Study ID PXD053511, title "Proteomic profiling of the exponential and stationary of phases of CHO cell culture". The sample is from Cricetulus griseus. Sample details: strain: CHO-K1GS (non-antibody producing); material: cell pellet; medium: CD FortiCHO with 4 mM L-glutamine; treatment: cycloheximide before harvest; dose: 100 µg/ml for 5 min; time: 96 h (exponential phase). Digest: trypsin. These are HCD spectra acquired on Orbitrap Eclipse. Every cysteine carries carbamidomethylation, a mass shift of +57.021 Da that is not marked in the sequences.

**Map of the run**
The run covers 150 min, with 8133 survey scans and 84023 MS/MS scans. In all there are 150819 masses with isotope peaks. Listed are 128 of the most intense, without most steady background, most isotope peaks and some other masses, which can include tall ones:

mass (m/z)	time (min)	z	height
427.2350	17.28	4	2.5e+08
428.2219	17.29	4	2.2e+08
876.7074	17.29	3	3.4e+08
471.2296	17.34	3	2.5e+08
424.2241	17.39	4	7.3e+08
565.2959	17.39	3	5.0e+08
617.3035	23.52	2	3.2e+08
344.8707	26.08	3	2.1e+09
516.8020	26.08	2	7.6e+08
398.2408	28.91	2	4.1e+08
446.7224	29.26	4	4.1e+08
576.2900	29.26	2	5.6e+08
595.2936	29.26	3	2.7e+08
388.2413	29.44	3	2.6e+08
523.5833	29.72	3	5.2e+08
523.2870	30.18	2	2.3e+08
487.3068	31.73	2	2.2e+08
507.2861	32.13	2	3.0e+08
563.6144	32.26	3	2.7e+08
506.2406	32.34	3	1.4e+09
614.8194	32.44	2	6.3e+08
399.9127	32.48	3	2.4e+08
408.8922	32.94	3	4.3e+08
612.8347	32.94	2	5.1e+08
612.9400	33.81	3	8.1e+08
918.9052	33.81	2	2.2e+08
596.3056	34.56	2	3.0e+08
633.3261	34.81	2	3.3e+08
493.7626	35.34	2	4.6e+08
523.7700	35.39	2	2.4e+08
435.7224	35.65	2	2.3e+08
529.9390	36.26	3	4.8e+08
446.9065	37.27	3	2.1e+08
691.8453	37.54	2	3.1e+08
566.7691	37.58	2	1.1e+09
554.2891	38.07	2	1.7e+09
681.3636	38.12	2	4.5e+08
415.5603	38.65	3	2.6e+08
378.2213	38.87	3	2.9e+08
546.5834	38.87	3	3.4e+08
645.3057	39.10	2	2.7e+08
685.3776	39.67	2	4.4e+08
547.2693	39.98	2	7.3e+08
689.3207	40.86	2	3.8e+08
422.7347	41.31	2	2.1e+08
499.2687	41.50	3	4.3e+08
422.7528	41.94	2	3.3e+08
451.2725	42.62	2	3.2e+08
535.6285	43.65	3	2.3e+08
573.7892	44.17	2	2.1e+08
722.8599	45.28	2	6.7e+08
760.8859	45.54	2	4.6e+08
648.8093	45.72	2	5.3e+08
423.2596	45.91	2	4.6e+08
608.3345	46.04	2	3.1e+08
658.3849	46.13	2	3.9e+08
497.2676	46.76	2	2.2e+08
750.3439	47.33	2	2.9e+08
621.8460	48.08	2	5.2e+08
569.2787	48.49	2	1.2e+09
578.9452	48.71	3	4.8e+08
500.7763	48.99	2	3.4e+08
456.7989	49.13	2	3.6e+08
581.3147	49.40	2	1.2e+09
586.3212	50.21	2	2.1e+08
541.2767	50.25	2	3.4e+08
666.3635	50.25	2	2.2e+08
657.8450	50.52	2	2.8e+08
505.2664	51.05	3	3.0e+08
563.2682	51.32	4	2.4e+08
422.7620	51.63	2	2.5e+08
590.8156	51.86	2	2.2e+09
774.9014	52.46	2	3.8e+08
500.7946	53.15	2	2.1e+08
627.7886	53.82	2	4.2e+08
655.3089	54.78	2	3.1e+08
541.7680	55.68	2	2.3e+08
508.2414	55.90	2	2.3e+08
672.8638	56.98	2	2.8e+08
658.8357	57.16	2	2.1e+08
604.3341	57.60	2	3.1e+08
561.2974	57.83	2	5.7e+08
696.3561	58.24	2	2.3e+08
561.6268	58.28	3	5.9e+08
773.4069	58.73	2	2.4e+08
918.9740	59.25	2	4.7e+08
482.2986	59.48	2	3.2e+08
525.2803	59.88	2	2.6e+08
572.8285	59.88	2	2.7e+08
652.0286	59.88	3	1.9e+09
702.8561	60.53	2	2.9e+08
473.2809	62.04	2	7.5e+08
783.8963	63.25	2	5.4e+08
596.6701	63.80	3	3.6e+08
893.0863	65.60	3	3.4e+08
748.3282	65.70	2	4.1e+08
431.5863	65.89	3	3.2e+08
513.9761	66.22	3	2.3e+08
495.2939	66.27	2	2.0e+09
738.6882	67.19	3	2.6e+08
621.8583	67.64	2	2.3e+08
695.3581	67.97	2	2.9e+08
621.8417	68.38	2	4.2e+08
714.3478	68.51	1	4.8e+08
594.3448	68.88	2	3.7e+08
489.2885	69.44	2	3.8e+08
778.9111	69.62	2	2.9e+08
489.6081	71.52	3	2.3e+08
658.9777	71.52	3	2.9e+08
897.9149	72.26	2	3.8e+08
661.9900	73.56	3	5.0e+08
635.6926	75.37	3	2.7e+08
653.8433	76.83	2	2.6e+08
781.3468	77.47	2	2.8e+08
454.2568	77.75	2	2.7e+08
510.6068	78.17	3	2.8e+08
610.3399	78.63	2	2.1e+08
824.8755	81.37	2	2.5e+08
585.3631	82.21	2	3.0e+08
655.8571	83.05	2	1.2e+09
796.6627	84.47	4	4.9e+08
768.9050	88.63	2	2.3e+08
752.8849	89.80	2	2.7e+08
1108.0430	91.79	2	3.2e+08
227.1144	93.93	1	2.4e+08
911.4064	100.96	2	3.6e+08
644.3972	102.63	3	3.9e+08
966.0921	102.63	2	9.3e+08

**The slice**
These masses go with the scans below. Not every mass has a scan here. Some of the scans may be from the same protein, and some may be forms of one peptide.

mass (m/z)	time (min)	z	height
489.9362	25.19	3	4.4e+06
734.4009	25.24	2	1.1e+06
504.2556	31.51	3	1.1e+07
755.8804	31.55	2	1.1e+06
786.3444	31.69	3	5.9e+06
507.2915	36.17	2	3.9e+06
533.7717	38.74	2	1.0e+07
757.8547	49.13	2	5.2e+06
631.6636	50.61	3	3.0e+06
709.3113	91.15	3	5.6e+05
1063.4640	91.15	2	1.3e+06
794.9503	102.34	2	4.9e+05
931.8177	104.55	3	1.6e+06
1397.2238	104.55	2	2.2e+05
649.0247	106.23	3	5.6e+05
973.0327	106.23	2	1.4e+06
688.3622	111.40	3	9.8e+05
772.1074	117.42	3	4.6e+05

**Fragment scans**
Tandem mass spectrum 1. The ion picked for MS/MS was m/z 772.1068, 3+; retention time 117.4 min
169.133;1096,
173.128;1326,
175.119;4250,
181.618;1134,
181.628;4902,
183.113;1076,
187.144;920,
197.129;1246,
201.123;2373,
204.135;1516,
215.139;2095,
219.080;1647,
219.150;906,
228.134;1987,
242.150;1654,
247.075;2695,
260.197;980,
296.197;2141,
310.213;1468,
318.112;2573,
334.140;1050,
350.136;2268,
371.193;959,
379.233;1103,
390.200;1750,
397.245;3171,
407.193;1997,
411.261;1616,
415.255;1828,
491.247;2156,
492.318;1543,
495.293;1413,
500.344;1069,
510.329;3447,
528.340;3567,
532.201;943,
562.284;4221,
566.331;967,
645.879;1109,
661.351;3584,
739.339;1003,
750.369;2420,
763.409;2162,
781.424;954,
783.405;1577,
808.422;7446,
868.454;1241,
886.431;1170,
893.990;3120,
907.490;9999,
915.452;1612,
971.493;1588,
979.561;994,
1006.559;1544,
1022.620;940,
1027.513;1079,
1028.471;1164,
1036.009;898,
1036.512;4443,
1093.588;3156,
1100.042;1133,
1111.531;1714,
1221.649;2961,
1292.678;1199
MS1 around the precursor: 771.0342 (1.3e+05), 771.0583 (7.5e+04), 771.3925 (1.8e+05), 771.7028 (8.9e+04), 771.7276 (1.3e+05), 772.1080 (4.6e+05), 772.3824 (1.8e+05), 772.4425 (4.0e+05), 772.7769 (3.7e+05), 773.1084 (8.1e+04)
What each peak is:
169.133,int PV-CO
173.128,a_2
183.113,b_2-H2O
187.144,int TL-CO
197.129,int PV
201.123,b_2
204.135,y_2
215.139,int TL
228.134,int LN
296.197,b_3-H2O
310.213,int LPV
390.200,y_4
397.245,b_4-H2O
411.261,int TLPV
415.255,b_4
491.247,y_5
495.293,int PVLNA
500.344,a_5
510.329,b_5-H2O
528.340,b_5
562.284,y_6
566.331,int PVLNAA
661.351,y_7
808.422,y_8
893.990,y_18++
907.490,y_9
1006.559,y_10
1022.620,b_10
1093.588,y_11
1221.649,y_12
1292.678,y_13
Candidate: VTLTLPVLNAAQSVVFVATGEGK, 0.99

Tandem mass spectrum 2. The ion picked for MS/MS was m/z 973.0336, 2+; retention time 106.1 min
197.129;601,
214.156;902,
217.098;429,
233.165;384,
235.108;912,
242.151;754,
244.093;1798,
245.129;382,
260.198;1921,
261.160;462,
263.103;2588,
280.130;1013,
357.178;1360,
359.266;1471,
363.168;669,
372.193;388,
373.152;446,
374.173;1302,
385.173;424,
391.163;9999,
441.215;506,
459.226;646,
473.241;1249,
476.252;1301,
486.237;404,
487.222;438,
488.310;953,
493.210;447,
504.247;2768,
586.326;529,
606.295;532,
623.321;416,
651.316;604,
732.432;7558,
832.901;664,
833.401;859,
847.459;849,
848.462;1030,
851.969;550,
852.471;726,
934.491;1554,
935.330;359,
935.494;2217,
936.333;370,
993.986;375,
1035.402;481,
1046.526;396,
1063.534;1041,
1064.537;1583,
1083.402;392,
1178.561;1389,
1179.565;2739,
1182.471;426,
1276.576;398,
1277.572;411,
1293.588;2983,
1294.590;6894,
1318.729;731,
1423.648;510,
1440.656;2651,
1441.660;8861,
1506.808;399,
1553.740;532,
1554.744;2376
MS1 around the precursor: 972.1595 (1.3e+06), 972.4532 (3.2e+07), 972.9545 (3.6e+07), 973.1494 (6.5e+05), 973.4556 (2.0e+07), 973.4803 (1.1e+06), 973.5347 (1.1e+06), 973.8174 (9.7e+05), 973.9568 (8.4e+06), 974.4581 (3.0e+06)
What each peak is:
848.462,y_7-NH3
851.969,y_15++
852.471,y_15++ M+1
1063.534,b_10-NH3
1318.729,y_11
1506.808,y_13
Candidate: IEPVTSPIENIISIYEK, 0.60

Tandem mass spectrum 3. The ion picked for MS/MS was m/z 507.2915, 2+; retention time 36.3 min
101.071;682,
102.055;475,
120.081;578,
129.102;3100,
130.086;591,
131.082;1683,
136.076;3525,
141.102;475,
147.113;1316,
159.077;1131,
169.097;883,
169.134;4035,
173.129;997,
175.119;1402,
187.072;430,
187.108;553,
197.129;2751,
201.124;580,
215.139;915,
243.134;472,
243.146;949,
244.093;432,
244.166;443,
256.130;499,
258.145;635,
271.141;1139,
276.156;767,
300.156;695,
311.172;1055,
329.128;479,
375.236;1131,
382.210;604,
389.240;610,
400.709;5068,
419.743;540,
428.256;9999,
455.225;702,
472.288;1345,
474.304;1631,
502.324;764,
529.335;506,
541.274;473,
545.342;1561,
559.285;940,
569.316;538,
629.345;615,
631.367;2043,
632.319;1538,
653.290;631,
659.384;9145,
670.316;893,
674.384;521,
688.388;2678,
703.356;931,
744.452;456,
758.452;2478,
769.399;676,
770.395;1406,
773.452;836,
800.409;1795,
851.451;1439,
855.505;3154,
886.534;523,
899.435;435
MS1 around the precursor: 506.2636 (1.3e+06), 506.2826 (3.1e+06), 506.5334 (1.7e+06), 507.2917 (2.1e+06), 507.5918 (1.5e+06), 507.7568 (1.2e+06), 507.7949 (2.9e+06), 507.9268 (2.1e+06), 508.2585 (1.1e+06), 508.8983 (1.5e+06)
What each peak is:
131.082,a_2
159.077,b_2
175.119,y_1
256.130,b_3
258.145,int AVS
311.172,int PVN
375.236,y_3
382.210,int APVN
419.743,y_8-NH3++
428.256,y_8++
474.304,y_4
545.342,y_5
659.384,y_6
758.452,y_7
855.505,y_8
Candidate: SAPVNAVSIR, 0.99
Looks chimeric with: KNPDSQYGELIEK [z=3] - y_1 147.113, b_2 243.146, y_2 276.156, y_3 389.240, b_4 455.225, y_4 502.324, y_5 631.367, b_6 670.316, y_6 688.388, y_7 851.451

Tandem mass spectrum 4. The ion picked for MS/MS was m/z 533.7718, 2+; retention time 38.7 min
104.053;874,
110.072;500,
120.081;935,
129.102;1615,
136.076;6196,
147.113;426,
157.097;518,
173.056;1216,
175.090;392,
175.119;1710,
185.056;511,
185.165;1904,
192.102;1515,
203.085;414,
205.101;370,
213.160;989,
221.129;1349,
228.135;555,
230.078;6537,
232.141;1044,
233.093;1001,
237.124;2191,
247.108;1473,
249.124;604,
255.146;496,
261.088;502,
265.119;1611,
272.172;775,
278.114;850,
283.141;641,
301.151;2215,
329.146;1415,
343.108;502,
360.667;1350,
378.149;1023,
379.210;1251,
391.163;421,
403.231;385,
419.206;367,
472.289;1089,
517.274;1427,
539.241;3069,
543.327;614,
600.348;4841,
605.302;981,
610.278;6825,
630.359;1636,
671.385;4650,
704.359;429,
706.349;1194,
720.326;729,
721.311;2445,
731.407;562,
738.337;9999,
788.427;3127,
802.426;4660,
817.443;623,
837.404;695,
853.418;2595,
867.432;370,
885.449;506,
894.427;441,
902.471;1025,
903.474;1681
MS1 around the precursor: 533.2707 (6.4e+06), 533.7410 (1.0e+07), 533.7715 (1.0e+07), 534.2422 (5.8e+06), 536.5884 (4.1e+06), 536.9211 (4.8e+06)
What each peak is:
104.053,immonium M
136.076,immonium Y
175.119,y_1
237.124,a_2
247.108,b_2-H2O
255.146,y_2-NH3
265.119,b_2
272.172,y_2
301.151,int AGAT
378.149,b_3-H2O
472.289,y_4
543.327,y_5
600.348,y_6
671.385,y_7
802.426,y_8
903.474,y_9
Candidate: YTMAGATVPR, 0.99
Looks chimeric with: DGGVQACFGR [z=2] - b_2 173.056, b_3 230.078, y_2 232.141, b_4 329.146, y_3 379.210, y_4 539.241, y_5 610.278, y_6 738.337, y_7 837.404, y_8 894.427

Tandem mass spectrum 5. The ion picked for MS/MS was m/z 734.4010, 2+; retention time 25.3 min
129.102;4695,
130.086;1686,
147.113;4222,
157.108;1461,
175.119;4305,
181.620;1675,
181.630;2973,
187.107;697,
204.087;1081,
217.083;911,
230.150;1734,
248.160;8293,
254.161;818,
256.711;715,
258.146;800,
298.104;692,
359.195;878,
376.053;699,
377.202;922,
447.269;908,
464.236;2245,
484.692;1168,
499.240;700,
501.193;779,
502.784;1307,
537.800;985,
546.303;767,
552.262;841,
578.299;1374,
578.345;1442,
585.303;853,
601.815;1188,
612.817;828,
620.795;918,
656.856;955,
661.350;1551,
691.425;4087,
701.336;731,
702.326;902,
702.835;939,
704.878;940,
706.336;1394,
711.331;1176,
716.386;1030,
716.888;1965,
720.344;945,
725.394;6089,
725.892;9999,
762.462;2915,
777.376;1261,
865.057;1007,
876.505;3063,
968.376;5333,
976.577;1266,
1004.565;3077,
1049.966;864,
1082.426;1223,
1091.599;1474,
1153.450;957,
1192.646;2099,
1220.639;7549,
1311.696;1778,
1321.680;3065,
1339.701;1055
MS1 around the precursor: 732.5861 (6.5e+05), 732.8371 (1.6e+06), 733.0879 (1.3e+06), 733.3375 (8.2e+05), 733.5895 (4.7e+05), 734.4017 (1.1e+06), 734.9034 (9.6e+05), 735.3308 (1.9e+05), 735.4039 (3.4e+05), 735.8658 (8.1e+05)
What each peak is:
129.102,y_1-H2O
130.086,y_1-NH3
147.113,y_1
217.083,int SE
230.150,y_2-H2O
248.160,y_2
254.161,b_2
359.195,y_3-H2O
377.202,y_3
464.236,y_4
502.784,b_9++
546.303,b_10++
578.345,b_5
601.815,b_11-H2O++
661.350,b_12++
691.425,b_6
706.336,y_6
725.394,precursor-H2O++
725.892,precursor-NH3++
762.462,b_7
777.376,y_7
876.505,b_8
1004.565,b_9
1091.599,b_10
1192.646,a_11
1220.639,b_11
1311.696,y_12
1321.680,b_12
Candidate: RPPNLIANQSETK, 0.99
Looks chimeric with: EADANPSCASMCR [z=2] - y_1 175.119, b_5 501.193, y_8 968.376, y_9 1082.426, y_10 1153.450

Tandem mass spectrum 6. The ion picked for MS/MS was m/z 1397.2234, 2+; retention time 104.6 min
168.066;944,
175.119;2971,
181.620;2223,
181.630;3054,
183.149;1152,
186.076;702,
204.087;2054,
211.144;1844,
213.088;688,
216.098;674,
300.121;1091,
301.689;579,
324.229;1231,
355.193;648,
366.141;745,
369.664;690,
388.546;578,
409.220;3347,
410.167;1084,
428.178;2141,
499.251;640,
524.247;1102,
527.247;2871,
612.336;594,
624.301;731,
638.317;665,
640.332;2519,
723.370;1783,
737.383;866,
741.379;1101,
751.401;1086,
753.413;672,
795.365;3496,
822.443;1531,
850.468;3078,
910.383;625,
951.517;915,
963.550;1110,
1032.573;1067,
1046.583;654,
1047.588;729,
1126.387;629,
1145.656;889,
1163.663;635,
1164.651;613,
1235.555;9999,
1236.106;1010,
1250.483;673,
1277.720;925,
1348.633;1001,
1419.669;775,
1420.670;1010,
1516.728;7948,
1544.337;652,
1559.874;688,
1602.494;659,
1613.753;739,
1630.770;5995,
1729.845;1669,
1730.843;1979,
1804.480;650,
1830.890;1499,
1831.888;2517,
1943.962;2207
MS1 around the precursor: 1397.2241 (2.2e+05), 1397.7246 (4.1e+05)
What each peak is:
175.119,y_1
183.149,a_2
211.144,b_2
213.088,int PD
216.098,int SQ
300.121,int PDS
324.229,b_3
409.220,y_3
428.178,int PDSQ
524.247,y_4
527.247,int PDSQV
638.317,int PIPDSQ
640.332,int PDSQVL
751.401,b_7
795.365,y_7
850.468,b_8
910.383,y_8
963.550,b_9
1046.583,b_10-H2O
1047.588,b_10-H2O M+1
1145.656,b_11-H2O
1163.663,b_11
1235.555,y_11
1277.720,b_12
1348.633,y_12
1419.669,y_13
1420.670,y_13 M+1
1516.728,y_14
1613.753,y_15-NH3
1630.770,y_15
1729.845,y_16
1730.843,y_16 M+1
1830.890,y_17
1831.888,y_17 M+1
1943.962,y_18
Candidate: LPIPDSQVLTVNPALPVEDAAEDYAR, 0.99

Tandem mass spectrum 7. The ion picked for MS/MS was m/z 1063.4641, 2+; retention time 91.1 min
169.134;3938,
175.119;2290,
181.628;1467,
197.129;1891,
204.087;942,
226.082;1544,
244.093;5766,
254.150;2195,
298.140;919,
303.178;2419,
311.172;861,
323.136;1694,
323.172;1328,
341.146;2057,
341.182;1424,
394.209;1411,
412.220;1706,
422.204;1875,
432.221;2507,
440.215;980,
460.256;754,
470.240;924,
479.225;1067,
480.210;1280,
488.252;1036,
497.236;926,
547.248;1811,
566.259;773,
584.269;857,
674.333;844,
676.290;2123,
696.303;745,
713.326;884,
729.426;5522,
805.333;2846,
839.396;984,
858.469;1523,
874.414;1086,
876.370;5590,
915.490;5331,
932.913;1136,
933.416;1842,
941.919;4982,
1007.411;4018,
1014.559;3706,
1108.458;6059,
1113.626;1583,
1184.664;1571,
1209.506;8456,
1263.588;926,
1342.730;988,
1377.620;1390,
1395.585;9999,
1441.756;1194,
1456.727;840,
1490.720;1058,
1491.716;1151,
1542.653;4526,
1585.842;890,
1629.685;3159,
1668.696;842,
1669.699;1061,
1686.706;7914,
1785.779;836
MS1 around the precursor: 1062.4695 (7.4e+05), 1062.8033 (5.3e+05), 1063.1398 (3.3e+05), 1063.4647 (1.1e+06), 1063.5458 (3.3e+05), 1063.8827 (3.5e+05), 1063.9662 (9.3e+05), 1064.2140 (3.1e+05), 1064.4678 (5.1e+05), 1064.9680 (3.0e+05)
What each peak is:
169.134,int PV-CO
175.119,y_1
197.129,int PV
226.082,b_2-H2O
244.093,b_2
254.150,int PVG
303.178,y_2
311.172,int NPV
323.136,b_3-H2O
341.146,b_3
341.182,int PVGS
412.220,a_4
422.204,b_4-H2O
432.221,y_3
440.215,b_4
479.225,b_5-H2O
480.210,b_5-NH3
488.252,int PVGSF
497.236,b_5
547.248,y_4
566.259,b_6-H2O
584.269,b_6
674.333,int PVGSFW
676.290,y_5
713.326,b_7-H2O
805.333,y_6
876.370,y_7
932.913,y_16-H2O++
933.416,y_16-H2O++ M+1
941.919,y_16++
1007.411,y_8
1108.458,y_9
1209.506,y_10
1395.585,y_11
1542.653,y_12
1629.685,y_13
1668.696,y_14-H2O
1669.699,y_14-H2O M+1
1686.706,y_14
1785.779,y_15
Candidate: ENPVGSFWTTMAEEDEQR, 0.99
Looks chimeric with: ILTVEDHYYEGGIGEAVSAAVVGEPGVTVTR [z=3] - y_7 729.426, y_8 858.469, y_9 915.490, y_10 1014.559, y_11 1113.626, y_12 1184.664, b_10 1263.588, y_14 1342.730, b_13 1490.720

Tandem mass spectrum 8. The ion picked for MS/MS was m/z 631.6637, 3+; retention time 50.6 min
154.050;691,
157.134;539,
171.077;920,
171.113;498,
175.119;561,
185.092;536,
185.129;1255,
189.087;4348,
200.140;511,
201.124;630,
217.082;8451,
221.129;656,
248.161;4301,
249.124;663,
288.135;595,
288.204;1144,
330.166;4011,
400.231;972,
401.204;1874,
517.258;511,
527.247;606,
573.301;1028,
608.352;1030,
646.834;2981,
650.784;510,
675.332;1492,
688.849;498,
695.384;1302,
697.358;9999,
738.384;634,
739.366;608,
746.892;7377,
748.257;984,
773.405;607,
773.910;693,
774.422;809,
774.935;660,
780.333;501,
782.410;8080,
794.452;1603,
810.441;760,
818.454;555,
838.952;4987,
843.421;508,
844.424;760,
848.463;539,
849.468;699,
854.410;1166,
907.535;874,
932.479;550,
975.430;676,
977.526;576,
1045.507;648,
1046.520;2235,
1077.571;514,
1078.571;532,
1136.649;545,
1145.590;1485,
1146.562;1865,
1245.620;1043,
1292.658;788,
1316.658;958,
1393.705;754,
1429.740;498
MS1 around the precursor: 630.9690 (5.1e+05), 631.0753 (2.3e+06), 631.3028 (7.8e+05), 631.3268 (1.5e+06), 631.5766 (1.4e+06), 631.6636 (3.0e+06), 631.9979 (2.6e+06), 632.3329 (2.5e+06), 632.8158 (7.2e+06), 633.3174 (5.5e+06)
What each peak is:
157.134,int LA-CO
171.113,int AV
185.092,int PS
185.129,int LA
189.087,a_2
201.124,int VT
217.082,b_2
221.129,int TF-CO
248.161,y_2
249.124,int TF
330.166,b_3
401.204,b_4
573.301,y_10++
646.834,y_11++
675.332,y_6
688.849,y_12-NH3++
697.358,y_12++
738.384,y_13-NH3++
746.892,y_13++
773.405,y_14-H2O++
773.910,y_14-H2O++ M+1
782.410,y_14++
838.952,y_15++
932.479,y_8
1046.520,y_9
1145.590,y_10
1292.658,y_11
1393.705,y_12
Candidate: SELAVTFVNTRPSQDTK, 0.99
Looks chimeric with: VKPSNSSCDPGASVDIIVSPHGGLK [z=4] - y_6 608.352, y_7 695.384, y_8 794.452, y_9 907.535

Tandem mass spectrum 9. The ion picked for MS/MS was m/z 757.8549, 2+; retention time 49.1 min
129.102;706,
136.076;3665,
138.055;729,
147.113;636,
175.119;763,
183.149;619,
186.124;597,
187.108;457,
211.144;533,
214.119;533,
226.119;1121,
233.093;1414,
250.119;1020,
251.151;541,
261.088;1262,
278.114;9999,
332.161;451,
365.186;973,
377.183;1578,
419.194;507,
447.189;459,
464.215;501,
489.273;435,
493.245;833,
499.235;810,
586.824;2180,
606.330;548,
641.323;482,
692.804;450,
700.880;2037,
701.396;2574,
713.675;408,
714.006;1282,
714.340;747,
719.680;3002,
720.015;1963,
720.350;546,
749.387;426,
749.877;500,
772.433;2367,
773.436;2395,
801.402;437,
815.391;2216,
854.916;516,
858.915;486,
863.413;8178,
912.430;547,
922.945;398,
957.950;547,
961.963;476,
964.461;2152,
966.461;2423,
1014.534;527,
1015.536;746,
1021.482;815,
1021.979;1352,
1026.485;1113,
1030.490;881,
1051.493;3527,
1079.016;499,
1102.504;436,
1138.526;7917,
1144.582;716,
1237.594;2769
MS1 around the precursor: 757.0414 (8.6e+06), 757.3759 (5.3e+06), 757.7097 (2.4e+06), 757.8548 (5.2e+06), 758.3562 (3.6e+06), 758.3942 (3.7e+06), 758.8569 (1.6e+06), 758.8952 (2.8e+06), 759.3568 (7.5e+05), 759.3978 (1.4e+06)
What each peak is:
129.102,y_1-H2O
136.076,immonium Y
147.113,y_1
186.124,int NV-CO
187.108,int VS
214.119,int NV
250.119,a_2
261.088,b_2-NH3
278.114,b_2
365.186,y_3
377.183,b_3
447.189,b_4-NH3
464.215,b_4
493.245,y_4
499.235,int PCLQ
606.330,y_5
863.413,y_7
964.461,y_8
1051.493,y_9
1138.526,y_10
1237.594,y_11
Candidate: YNVSSTPCLQSMK, 0.99

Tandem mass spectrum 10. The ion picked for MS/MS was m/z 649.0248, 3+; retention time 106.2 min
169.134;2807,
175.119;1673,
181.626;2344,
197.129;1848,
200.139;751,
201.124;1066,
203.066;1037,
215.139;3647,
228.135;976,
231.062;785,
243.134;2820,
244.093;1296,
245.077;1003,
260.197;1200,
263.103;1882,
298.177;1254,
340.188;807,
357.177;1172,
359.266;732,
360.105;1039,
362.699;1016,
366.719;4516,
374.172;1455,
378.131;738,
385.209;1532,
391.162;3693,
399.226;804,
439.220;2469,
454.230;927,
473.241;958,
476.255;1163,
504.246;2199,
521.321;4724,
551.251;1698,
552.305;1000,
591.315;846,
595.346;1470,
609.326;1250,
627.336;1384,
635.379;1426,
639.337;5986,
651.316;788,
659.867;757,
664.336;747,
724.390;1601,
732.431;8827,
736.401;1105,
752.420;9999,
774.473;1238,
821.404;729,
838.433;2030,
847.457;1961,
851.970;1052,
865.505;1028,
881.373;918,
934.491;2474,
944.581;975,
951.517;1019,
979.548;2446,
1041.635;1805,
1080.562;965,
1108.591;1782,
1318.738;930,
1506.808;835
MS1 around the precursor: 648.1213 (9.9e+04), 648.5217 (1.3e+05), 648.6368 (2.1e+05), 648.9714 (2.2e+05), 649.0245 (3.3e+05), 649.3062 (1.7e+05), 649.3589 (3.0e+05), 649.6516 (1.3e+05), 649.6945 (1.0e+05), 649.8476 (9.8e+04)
What each peak is:
215.139,a_2
243.134,b_2
298.177,int PVT
340.188,b_3
357.177,int IEN
385.209,int PVTS
399.226,int TSPI
439.220,y_3
454.230,int PIEN
552.305,y_4
595.346,int PVTSPI
609.326,b_6-H2O
627.336,b_6
639.337,y_5
659.867,y_11++
724.390,b_7
752.420,y_6
851.970,y_15++
865.505,y_7
979.548,y_8
1080.562,b_10
1108.591,y_9
1318.738,y_11
1506.808,y_13
Candidate: IEPVTSPIENIISIYEK, 0.99

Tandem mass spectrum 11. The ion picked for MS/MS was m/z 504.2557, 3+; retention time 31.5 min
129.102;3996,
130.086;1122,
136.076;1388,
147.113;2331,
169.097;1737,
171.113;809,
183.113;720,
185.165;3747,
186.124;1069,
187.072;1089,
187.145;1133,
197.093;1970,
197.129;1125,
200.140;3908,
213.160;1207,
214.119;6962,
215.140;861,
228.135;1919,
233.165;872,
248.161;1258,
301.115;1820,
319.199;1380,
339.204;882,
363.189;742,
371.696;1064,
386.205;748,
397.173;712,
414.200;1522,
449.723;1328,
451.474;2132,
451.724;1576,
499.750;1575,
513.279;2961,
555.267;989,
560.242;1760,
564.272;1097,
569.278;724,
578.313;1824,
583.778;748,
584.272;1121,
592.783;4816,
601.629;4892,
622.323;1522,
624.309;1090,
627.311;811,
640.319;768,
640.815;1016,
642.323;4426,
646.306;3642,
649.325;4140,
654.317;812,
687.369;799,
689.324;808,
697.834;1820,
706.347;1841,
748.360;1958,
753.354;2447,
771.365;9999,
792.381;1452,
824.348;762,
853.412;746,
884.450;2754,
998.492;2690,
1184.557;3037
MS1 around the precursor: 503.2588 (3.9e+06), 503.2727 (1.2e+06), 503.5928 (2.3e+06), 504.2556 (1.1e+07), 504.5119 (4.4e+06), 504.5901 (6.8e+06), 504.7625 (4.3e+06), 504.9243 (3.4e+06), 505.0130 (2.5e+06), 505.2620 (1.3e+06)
What each peak is:
129.102,y_1-H2O
130.086,y_1-NH3
147.113,y_1
171.113,int LG
186.124,a_2
187.072,int GE
197.093,b_2-NH3
200.140,int NL-CO
214.119,b_2
228.135,int NL
248.161,y_2
301.115,int GEN
319.199,y_3
414.200,int NLGE
499.750,y_9++
513.279,y_5
555.267,y_10-H2O++
564.272,y_10++
583.778,y_11-H2O++
584.272,y_11-NH3++
592.783,y_11++
624.309,y_6-H2O
627.311,b_6
640.319,y_12-H2O++
640.815,y_12-NH3++
642.323,y_6
649.325,y_12++
697.834,y_13-NH3++
706.347,y_13++
753.354,y_7-H2O
771.365,y_7
884.450,y_8
1184.557,y_11
Candidate: VNLGENIEEGHATK, 0.99

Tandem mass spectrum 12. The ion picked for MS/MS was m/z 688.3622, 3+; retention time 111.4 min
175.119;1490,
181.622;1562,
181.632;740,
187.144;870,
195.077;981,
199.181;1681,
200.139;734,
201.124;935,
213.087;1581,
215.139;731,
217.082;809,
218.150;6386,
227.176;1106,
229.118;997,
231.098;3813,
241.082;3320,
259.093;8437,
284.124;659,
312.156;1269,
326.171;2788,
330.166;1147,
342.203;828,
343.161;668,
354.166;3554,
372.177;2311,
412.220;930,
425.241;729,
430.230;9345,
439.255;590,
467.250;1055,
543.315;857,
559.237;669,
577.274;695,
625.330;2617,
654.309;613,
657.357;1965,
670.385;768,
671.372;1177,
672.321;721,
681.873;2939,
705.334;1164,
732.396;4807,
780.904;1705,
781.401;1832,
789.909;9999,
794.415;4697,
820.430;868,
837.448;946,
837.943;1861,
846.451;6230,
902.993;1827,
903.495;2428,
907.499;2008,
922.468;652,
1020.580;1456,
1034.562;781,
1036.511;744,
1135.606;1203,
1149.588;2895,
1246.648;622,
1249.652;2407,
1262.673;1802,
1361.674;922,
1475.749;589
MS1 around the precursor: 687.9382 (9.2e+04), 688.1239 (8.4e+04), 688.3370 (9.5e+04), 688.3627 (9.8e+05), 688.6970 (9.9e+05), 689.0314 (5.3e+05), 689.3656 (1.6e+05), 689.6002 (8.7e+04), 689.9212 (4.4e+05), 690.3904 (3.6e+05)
What each peak is:
187.144,int TL-CO
199.181,int IL-CO
200.139,y_2-H2O
201.124,y_2-NH3
213.087,int PD
215.139,int TL
217.082,int DT
218.150,y_2
227.176,int IL
229.118,int LD
231.098,a_2
241.082,b_2-H2O
259.093,b_2
284.124,int PDA
312.156,int LDT-H2O
326.171,int IPD
330.166,int LDT
342.203,int ILD
343.161,int LND
354.166,b_3-H2O
372.177,b_3
412.220,y_4-H2O
430.230,y_4
467.250,b_4-H2O
543.315,y_5
625.330,y_11++
657.357,y_6
681.873,y_12++
732.396,y_13++
780.904,y_14-H2O++
781.401,y_14-NH3++
789.909,y_14++
794.415,y_7
837.448,y_15-H2O++
837.943,y_15-NH3++
846.451,y_15++
902.993,y_16++
903.495,y_16++ M+1
907.499,y_8
1020.580,y_9
1135.606,y_10
1249.652,y_11
Candidate: EEILDTLNDLIHNIPDAK, 0.99

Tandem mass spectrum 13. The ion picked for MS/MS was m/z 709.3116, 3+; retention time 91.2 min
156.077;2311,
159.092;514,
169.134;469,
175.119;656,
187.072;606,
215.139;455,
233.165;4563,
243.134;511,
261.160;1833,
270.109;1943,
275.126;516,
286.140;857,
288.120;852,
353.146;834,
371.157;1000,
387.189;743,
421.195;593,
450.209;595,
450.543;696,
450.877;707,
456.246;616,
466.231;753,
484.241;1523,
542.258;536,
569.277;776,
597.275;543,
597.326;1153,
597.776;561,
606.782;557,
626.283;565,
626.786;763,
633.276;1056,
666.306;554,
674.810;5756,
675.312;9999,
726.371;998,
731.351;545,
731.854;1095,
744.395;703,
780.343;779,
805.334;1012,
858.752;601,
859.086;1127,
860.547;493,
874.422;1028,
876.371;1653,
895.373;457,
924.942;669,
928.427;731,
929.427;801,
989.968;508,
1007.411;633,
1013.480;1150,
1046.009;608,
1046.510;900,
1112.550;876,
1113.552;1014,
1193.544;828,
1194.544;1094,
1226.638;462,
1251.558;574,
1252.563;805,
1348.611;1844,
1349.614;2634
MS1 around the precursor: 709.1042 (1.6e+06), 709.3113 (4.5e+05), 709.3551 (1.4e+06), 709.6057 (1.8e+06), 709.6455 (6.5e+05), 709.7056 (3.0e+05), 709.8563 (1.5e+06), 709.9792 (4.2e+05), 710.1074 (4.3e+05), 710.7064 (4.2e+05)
The same neutral mass as scan 7, at another charge and at about the same time. Shared peaks include that scan's y_1, y_6, y_7 and y_8.
What each peak is:
159.092,immonium W
175.119,y_1
805.334,y_6
876.371,y_7
1007.411,y_8
Candidate: ENPVGSFWTTMAEEDEQR, 0.60
Looks chimeric with: IFPGDTILETGEVIPPMKDFPDQHH [z=4] - y_1 156.077, b_2 261.160, y_3 421.195, y_5 633.276, b_7 744.395, y_6 780.343, y_7 895.373, y_10 1251.558, y_11 1348.611

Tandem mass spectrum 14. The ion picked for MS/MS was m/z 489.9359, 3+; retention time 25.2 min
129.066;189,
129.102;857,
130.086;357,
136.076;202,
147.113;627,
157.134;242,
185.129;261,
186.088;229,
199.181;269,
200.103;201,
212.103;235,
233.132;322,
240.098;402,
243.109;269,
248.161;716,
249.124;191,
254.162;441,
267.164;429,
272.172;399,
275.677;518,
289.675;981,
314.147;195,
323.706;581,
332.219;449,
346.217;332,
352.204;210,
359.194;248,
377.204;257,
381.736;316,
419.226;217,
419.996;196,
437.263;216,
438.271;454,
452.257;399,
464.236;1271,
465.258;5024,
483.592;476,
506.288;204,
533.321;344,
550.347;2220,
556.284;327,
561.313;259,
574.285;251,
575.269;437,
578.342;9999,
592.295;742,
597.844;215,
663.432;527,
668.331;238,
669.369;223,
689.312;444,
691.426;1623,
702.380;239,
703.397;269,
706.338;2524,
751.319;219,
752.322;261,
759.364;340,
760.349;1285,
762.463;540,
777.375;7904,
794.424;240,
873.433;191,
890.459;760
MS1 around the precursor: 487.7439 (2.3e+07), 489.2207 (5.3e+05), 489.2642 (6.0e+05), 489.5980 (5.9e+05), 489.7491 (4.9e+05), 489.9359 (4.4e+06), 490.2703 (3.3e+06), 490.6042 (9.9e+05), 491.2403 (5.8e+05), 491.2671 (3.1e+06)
Same neutral mass as scan 5, in a different charge state and at about the same time. The peaks in common include that scan's b_6, b_7, y_1, y_2, y_3, y_4, y_6 and y_7.
What each peak is:
129.102,y_1-H2O
130.086,y_1-NH3
147.113,y_1
157.134,int IA-CO
185.129,int IA
186.088,int AN
212.103,int PN
233.132,b_4++
243.109,int NQ
248.161,y_2
254.162,b_2
289.675,b_5++
314.147,int ANQ
346.217,b_6++
359.194,y_3-H2O
377.204,y_3
381.736,b_7++
437.263,a_4
438.271,int PNLI
464.236,y_4
465.258,b_4
550.347,a_5
561.313,b_5-NH3
574.285,y_5-H2O
575.269,y_5-NH3
578.342,b_5
592.295,y_5
663.432,a_6
689.312,y_6-NH3
691.426,b_6
706.338,y_6
759.364,y_7-H2O
760.349,y_7-NH3
762.463,b_7
777.375,y_7
873.433,y_8-NH3
890.459,y_8
Candidate: RPPNLIANQSETK, 0.99

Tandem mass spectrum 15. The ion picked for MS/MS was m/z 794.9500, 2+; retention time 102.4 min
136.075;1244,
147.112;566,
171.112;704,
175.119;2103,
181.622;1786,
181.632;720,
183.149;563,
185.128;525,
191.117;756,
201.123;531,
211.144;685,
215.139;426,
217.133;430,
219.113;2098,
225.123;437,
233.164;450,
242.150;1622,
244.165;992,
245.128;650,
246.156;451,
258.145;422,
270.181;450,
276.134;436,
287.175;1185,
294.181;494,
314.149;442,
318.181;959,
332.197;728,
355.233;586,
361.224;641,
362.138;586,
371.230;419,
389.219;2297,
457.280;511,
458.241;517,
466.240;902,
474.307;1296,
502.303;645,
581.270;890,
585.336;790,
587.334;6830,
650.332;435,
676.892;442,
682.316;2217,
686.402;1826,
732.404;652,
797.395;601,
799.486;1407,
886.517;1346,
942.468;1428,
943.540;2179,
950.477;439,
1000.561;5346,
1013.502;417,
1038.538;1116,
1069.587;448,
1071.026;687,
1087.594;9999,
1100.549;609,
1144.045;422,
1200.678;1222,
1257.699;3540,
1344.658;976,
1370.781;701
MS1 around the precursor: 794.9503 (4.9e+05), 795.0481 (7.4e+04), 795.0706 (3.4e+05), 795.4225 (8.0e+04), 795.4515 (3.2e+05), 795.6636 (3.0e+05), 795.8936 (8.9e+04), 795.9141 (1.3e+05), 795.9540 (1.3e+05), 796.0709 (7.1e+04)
What each peak is:
171.112,int LG
175.119,y_1
185.128,int AL
191.117,a_2
201.123,int LS
219.113,b_2
246.156,y_2
258.145,int GLS
332.197,b_3
355.233,int ALGL
361.224,a_4
371.230,int LGLS
389.219,b_4
474.307,a_5
502.303,b_5
587.334,y_5
676.892,y_14-H2O++
686.402,y_6
799.486,y_7
886.517,y_8
943.540,y_9
1000.561,y_10
1069.587,y_11-H2O
1087.594,y_11
1200.678,y_12
1257.699,y_13
1370.781,y_14
Candidate: FALGLSGGSLVPMLAR, 0.99
Looks chimeric with: LQFLQEHAAPFSAFLTDSFGR [z=3] - b_2 242.150, y_4 466.240, y_5 581.270, y_6 682.316, y_8 942.468, y_9 1013.502, b_9 1038.538, y_12 1344.658

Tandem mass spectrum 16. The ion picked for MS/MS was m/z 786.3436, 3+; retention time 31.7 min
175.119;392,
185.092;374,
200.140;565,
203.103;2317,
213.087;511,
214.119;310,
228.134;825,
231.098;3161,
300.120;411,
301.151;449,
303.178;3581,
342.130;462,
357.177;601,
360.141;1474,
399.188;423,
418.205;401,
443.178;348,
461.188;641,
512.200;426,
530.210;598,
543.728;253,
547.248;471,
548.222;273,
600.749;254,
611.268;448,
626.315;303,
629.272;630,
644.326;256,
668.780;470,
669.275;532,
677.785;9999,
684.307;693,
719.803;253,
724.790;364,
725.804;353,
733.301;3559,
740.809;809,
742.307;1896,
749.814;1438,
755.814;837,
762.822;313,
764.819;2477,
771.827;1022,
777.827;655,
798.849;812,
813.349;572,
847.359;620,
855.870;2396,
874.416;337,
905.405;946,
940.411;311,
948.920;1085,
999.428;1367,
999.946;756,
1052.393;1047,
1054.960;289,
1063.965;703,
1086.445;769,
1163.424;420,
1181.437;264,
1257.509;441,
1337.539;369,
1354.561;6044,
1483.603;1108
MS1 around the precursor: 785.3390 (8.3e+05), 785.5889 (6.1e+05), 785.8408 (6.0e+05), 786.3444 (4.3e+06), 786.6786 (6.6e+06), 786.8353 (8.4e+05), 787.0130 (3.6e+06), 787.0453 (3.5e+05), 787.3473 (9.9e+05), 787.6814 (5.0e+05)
What each peak is:
175.119,y_1
200.140,int NI-CO
203.103,a_2
213.087,b_2-H2O
214.119,int VN
228.134,int NI
231.098,b_2
301.151,int SVN
303.178,y_2
342.130,b_3-H2O
357.177,int NIE
360.141,b_3
418.205,y_3
443.178,b_4-H2O
461.188,b_4
530.210,b_5-H2O
543.728,y_9++
547.248,y_4
548.222,b_5
600.749,y_10++
668.780,y_12-H2O++
669.275,y_12-NH3++
677.785,y_12++
684.307,y_5
733.301,y_13-H2O++
742.307,y_13++
798.849,y_14++
813.349,y_6
847.359,y_15-NH3++
855.870,y_15++
874.416,b_8
905.405,y_16++
940.411,y_17-NH3++
948.920,y_17++
1054.960,y_19-H2O++
1063.965,y_19++
1086.445,y_9
1257.509,y_11
1337.539,y_12-NH3
1354.561,y_12
1483.603,y_13
Candidate: TEETSVNIEPGNSGEEHEDQR, 0.99

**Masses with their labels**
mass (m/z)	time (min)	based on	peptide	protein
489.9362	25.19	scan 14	RPPNLIANQSETK	Ckap2
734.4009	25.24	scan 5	RPPNLIANQSETK	Ckap2
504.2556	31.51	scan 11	VNLGENIEEGHATK	Ckap2
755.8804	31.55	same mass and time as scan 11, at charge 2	VNLGENIEEGHATK	Ckap2
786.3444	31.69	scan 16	TEETSVNIEPGNSGEEHEDQR	Ckap2
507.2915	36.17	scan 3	SAPVNAVSIR	Ckap2
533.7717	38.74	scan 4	YTMAGATVPR	Ckap2
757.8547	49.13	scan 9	YNVSSTPCLQSMK	Ckap2
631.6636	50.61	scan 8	SELAVTFVNTRPSQDTK	Ckap2
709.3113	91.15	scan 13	ENPVGSFWTTMAEEDEQR (uncertain)	Ckap2, if the peptide is right
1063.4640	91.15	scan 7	ENPVGSFWTTMAEEDEQR	Ckap2
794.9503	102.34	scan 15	FALGLSGGSLVPMLAR	Pgls
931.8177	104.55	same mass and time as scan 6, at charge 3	LPIPDSQVLTVNPALPVEDAAEDYAR	Pgls
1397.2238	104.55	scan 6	LPIPDSQVLTVNPALPVEDAAEDYAR	Pgls
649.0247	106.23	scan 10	IEPVTSPIENIISIYEK	Ckap2
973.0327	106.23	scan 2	IEPVTSPIENIISIYEK (uncertain)	Ckap2, if the peptide is right
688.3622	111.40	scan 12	EEILDTLNDLIHNIPDAK	Ckap2
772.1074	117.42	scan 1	VTLTLPVLNAAQSVVFVATGEGK	Pgls

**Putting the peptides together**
- Scans 1, 6 and 15: 3 peptides of 6-phosphogluconolactonase (Pgls, A0A3L7IEA9). These scans cover residues 41-56, 103-128 and 186-208 of its 257 residues.
- Scans 3, 4, 5, 7, 8, 9, 10, 11, 12, 14 and 16: 10 peptides of Cytoskeleton-associated protein 2 isoform X1 (Ckap2, A0A9J7F5K6). These scans cover residues 216-225, 274-290, 326-335, 363-375, 379-396, 421-438, 450-466, 494-507, 515-535 and 570-582 of its 661 residues. Scans 2 and 13 may belong here too.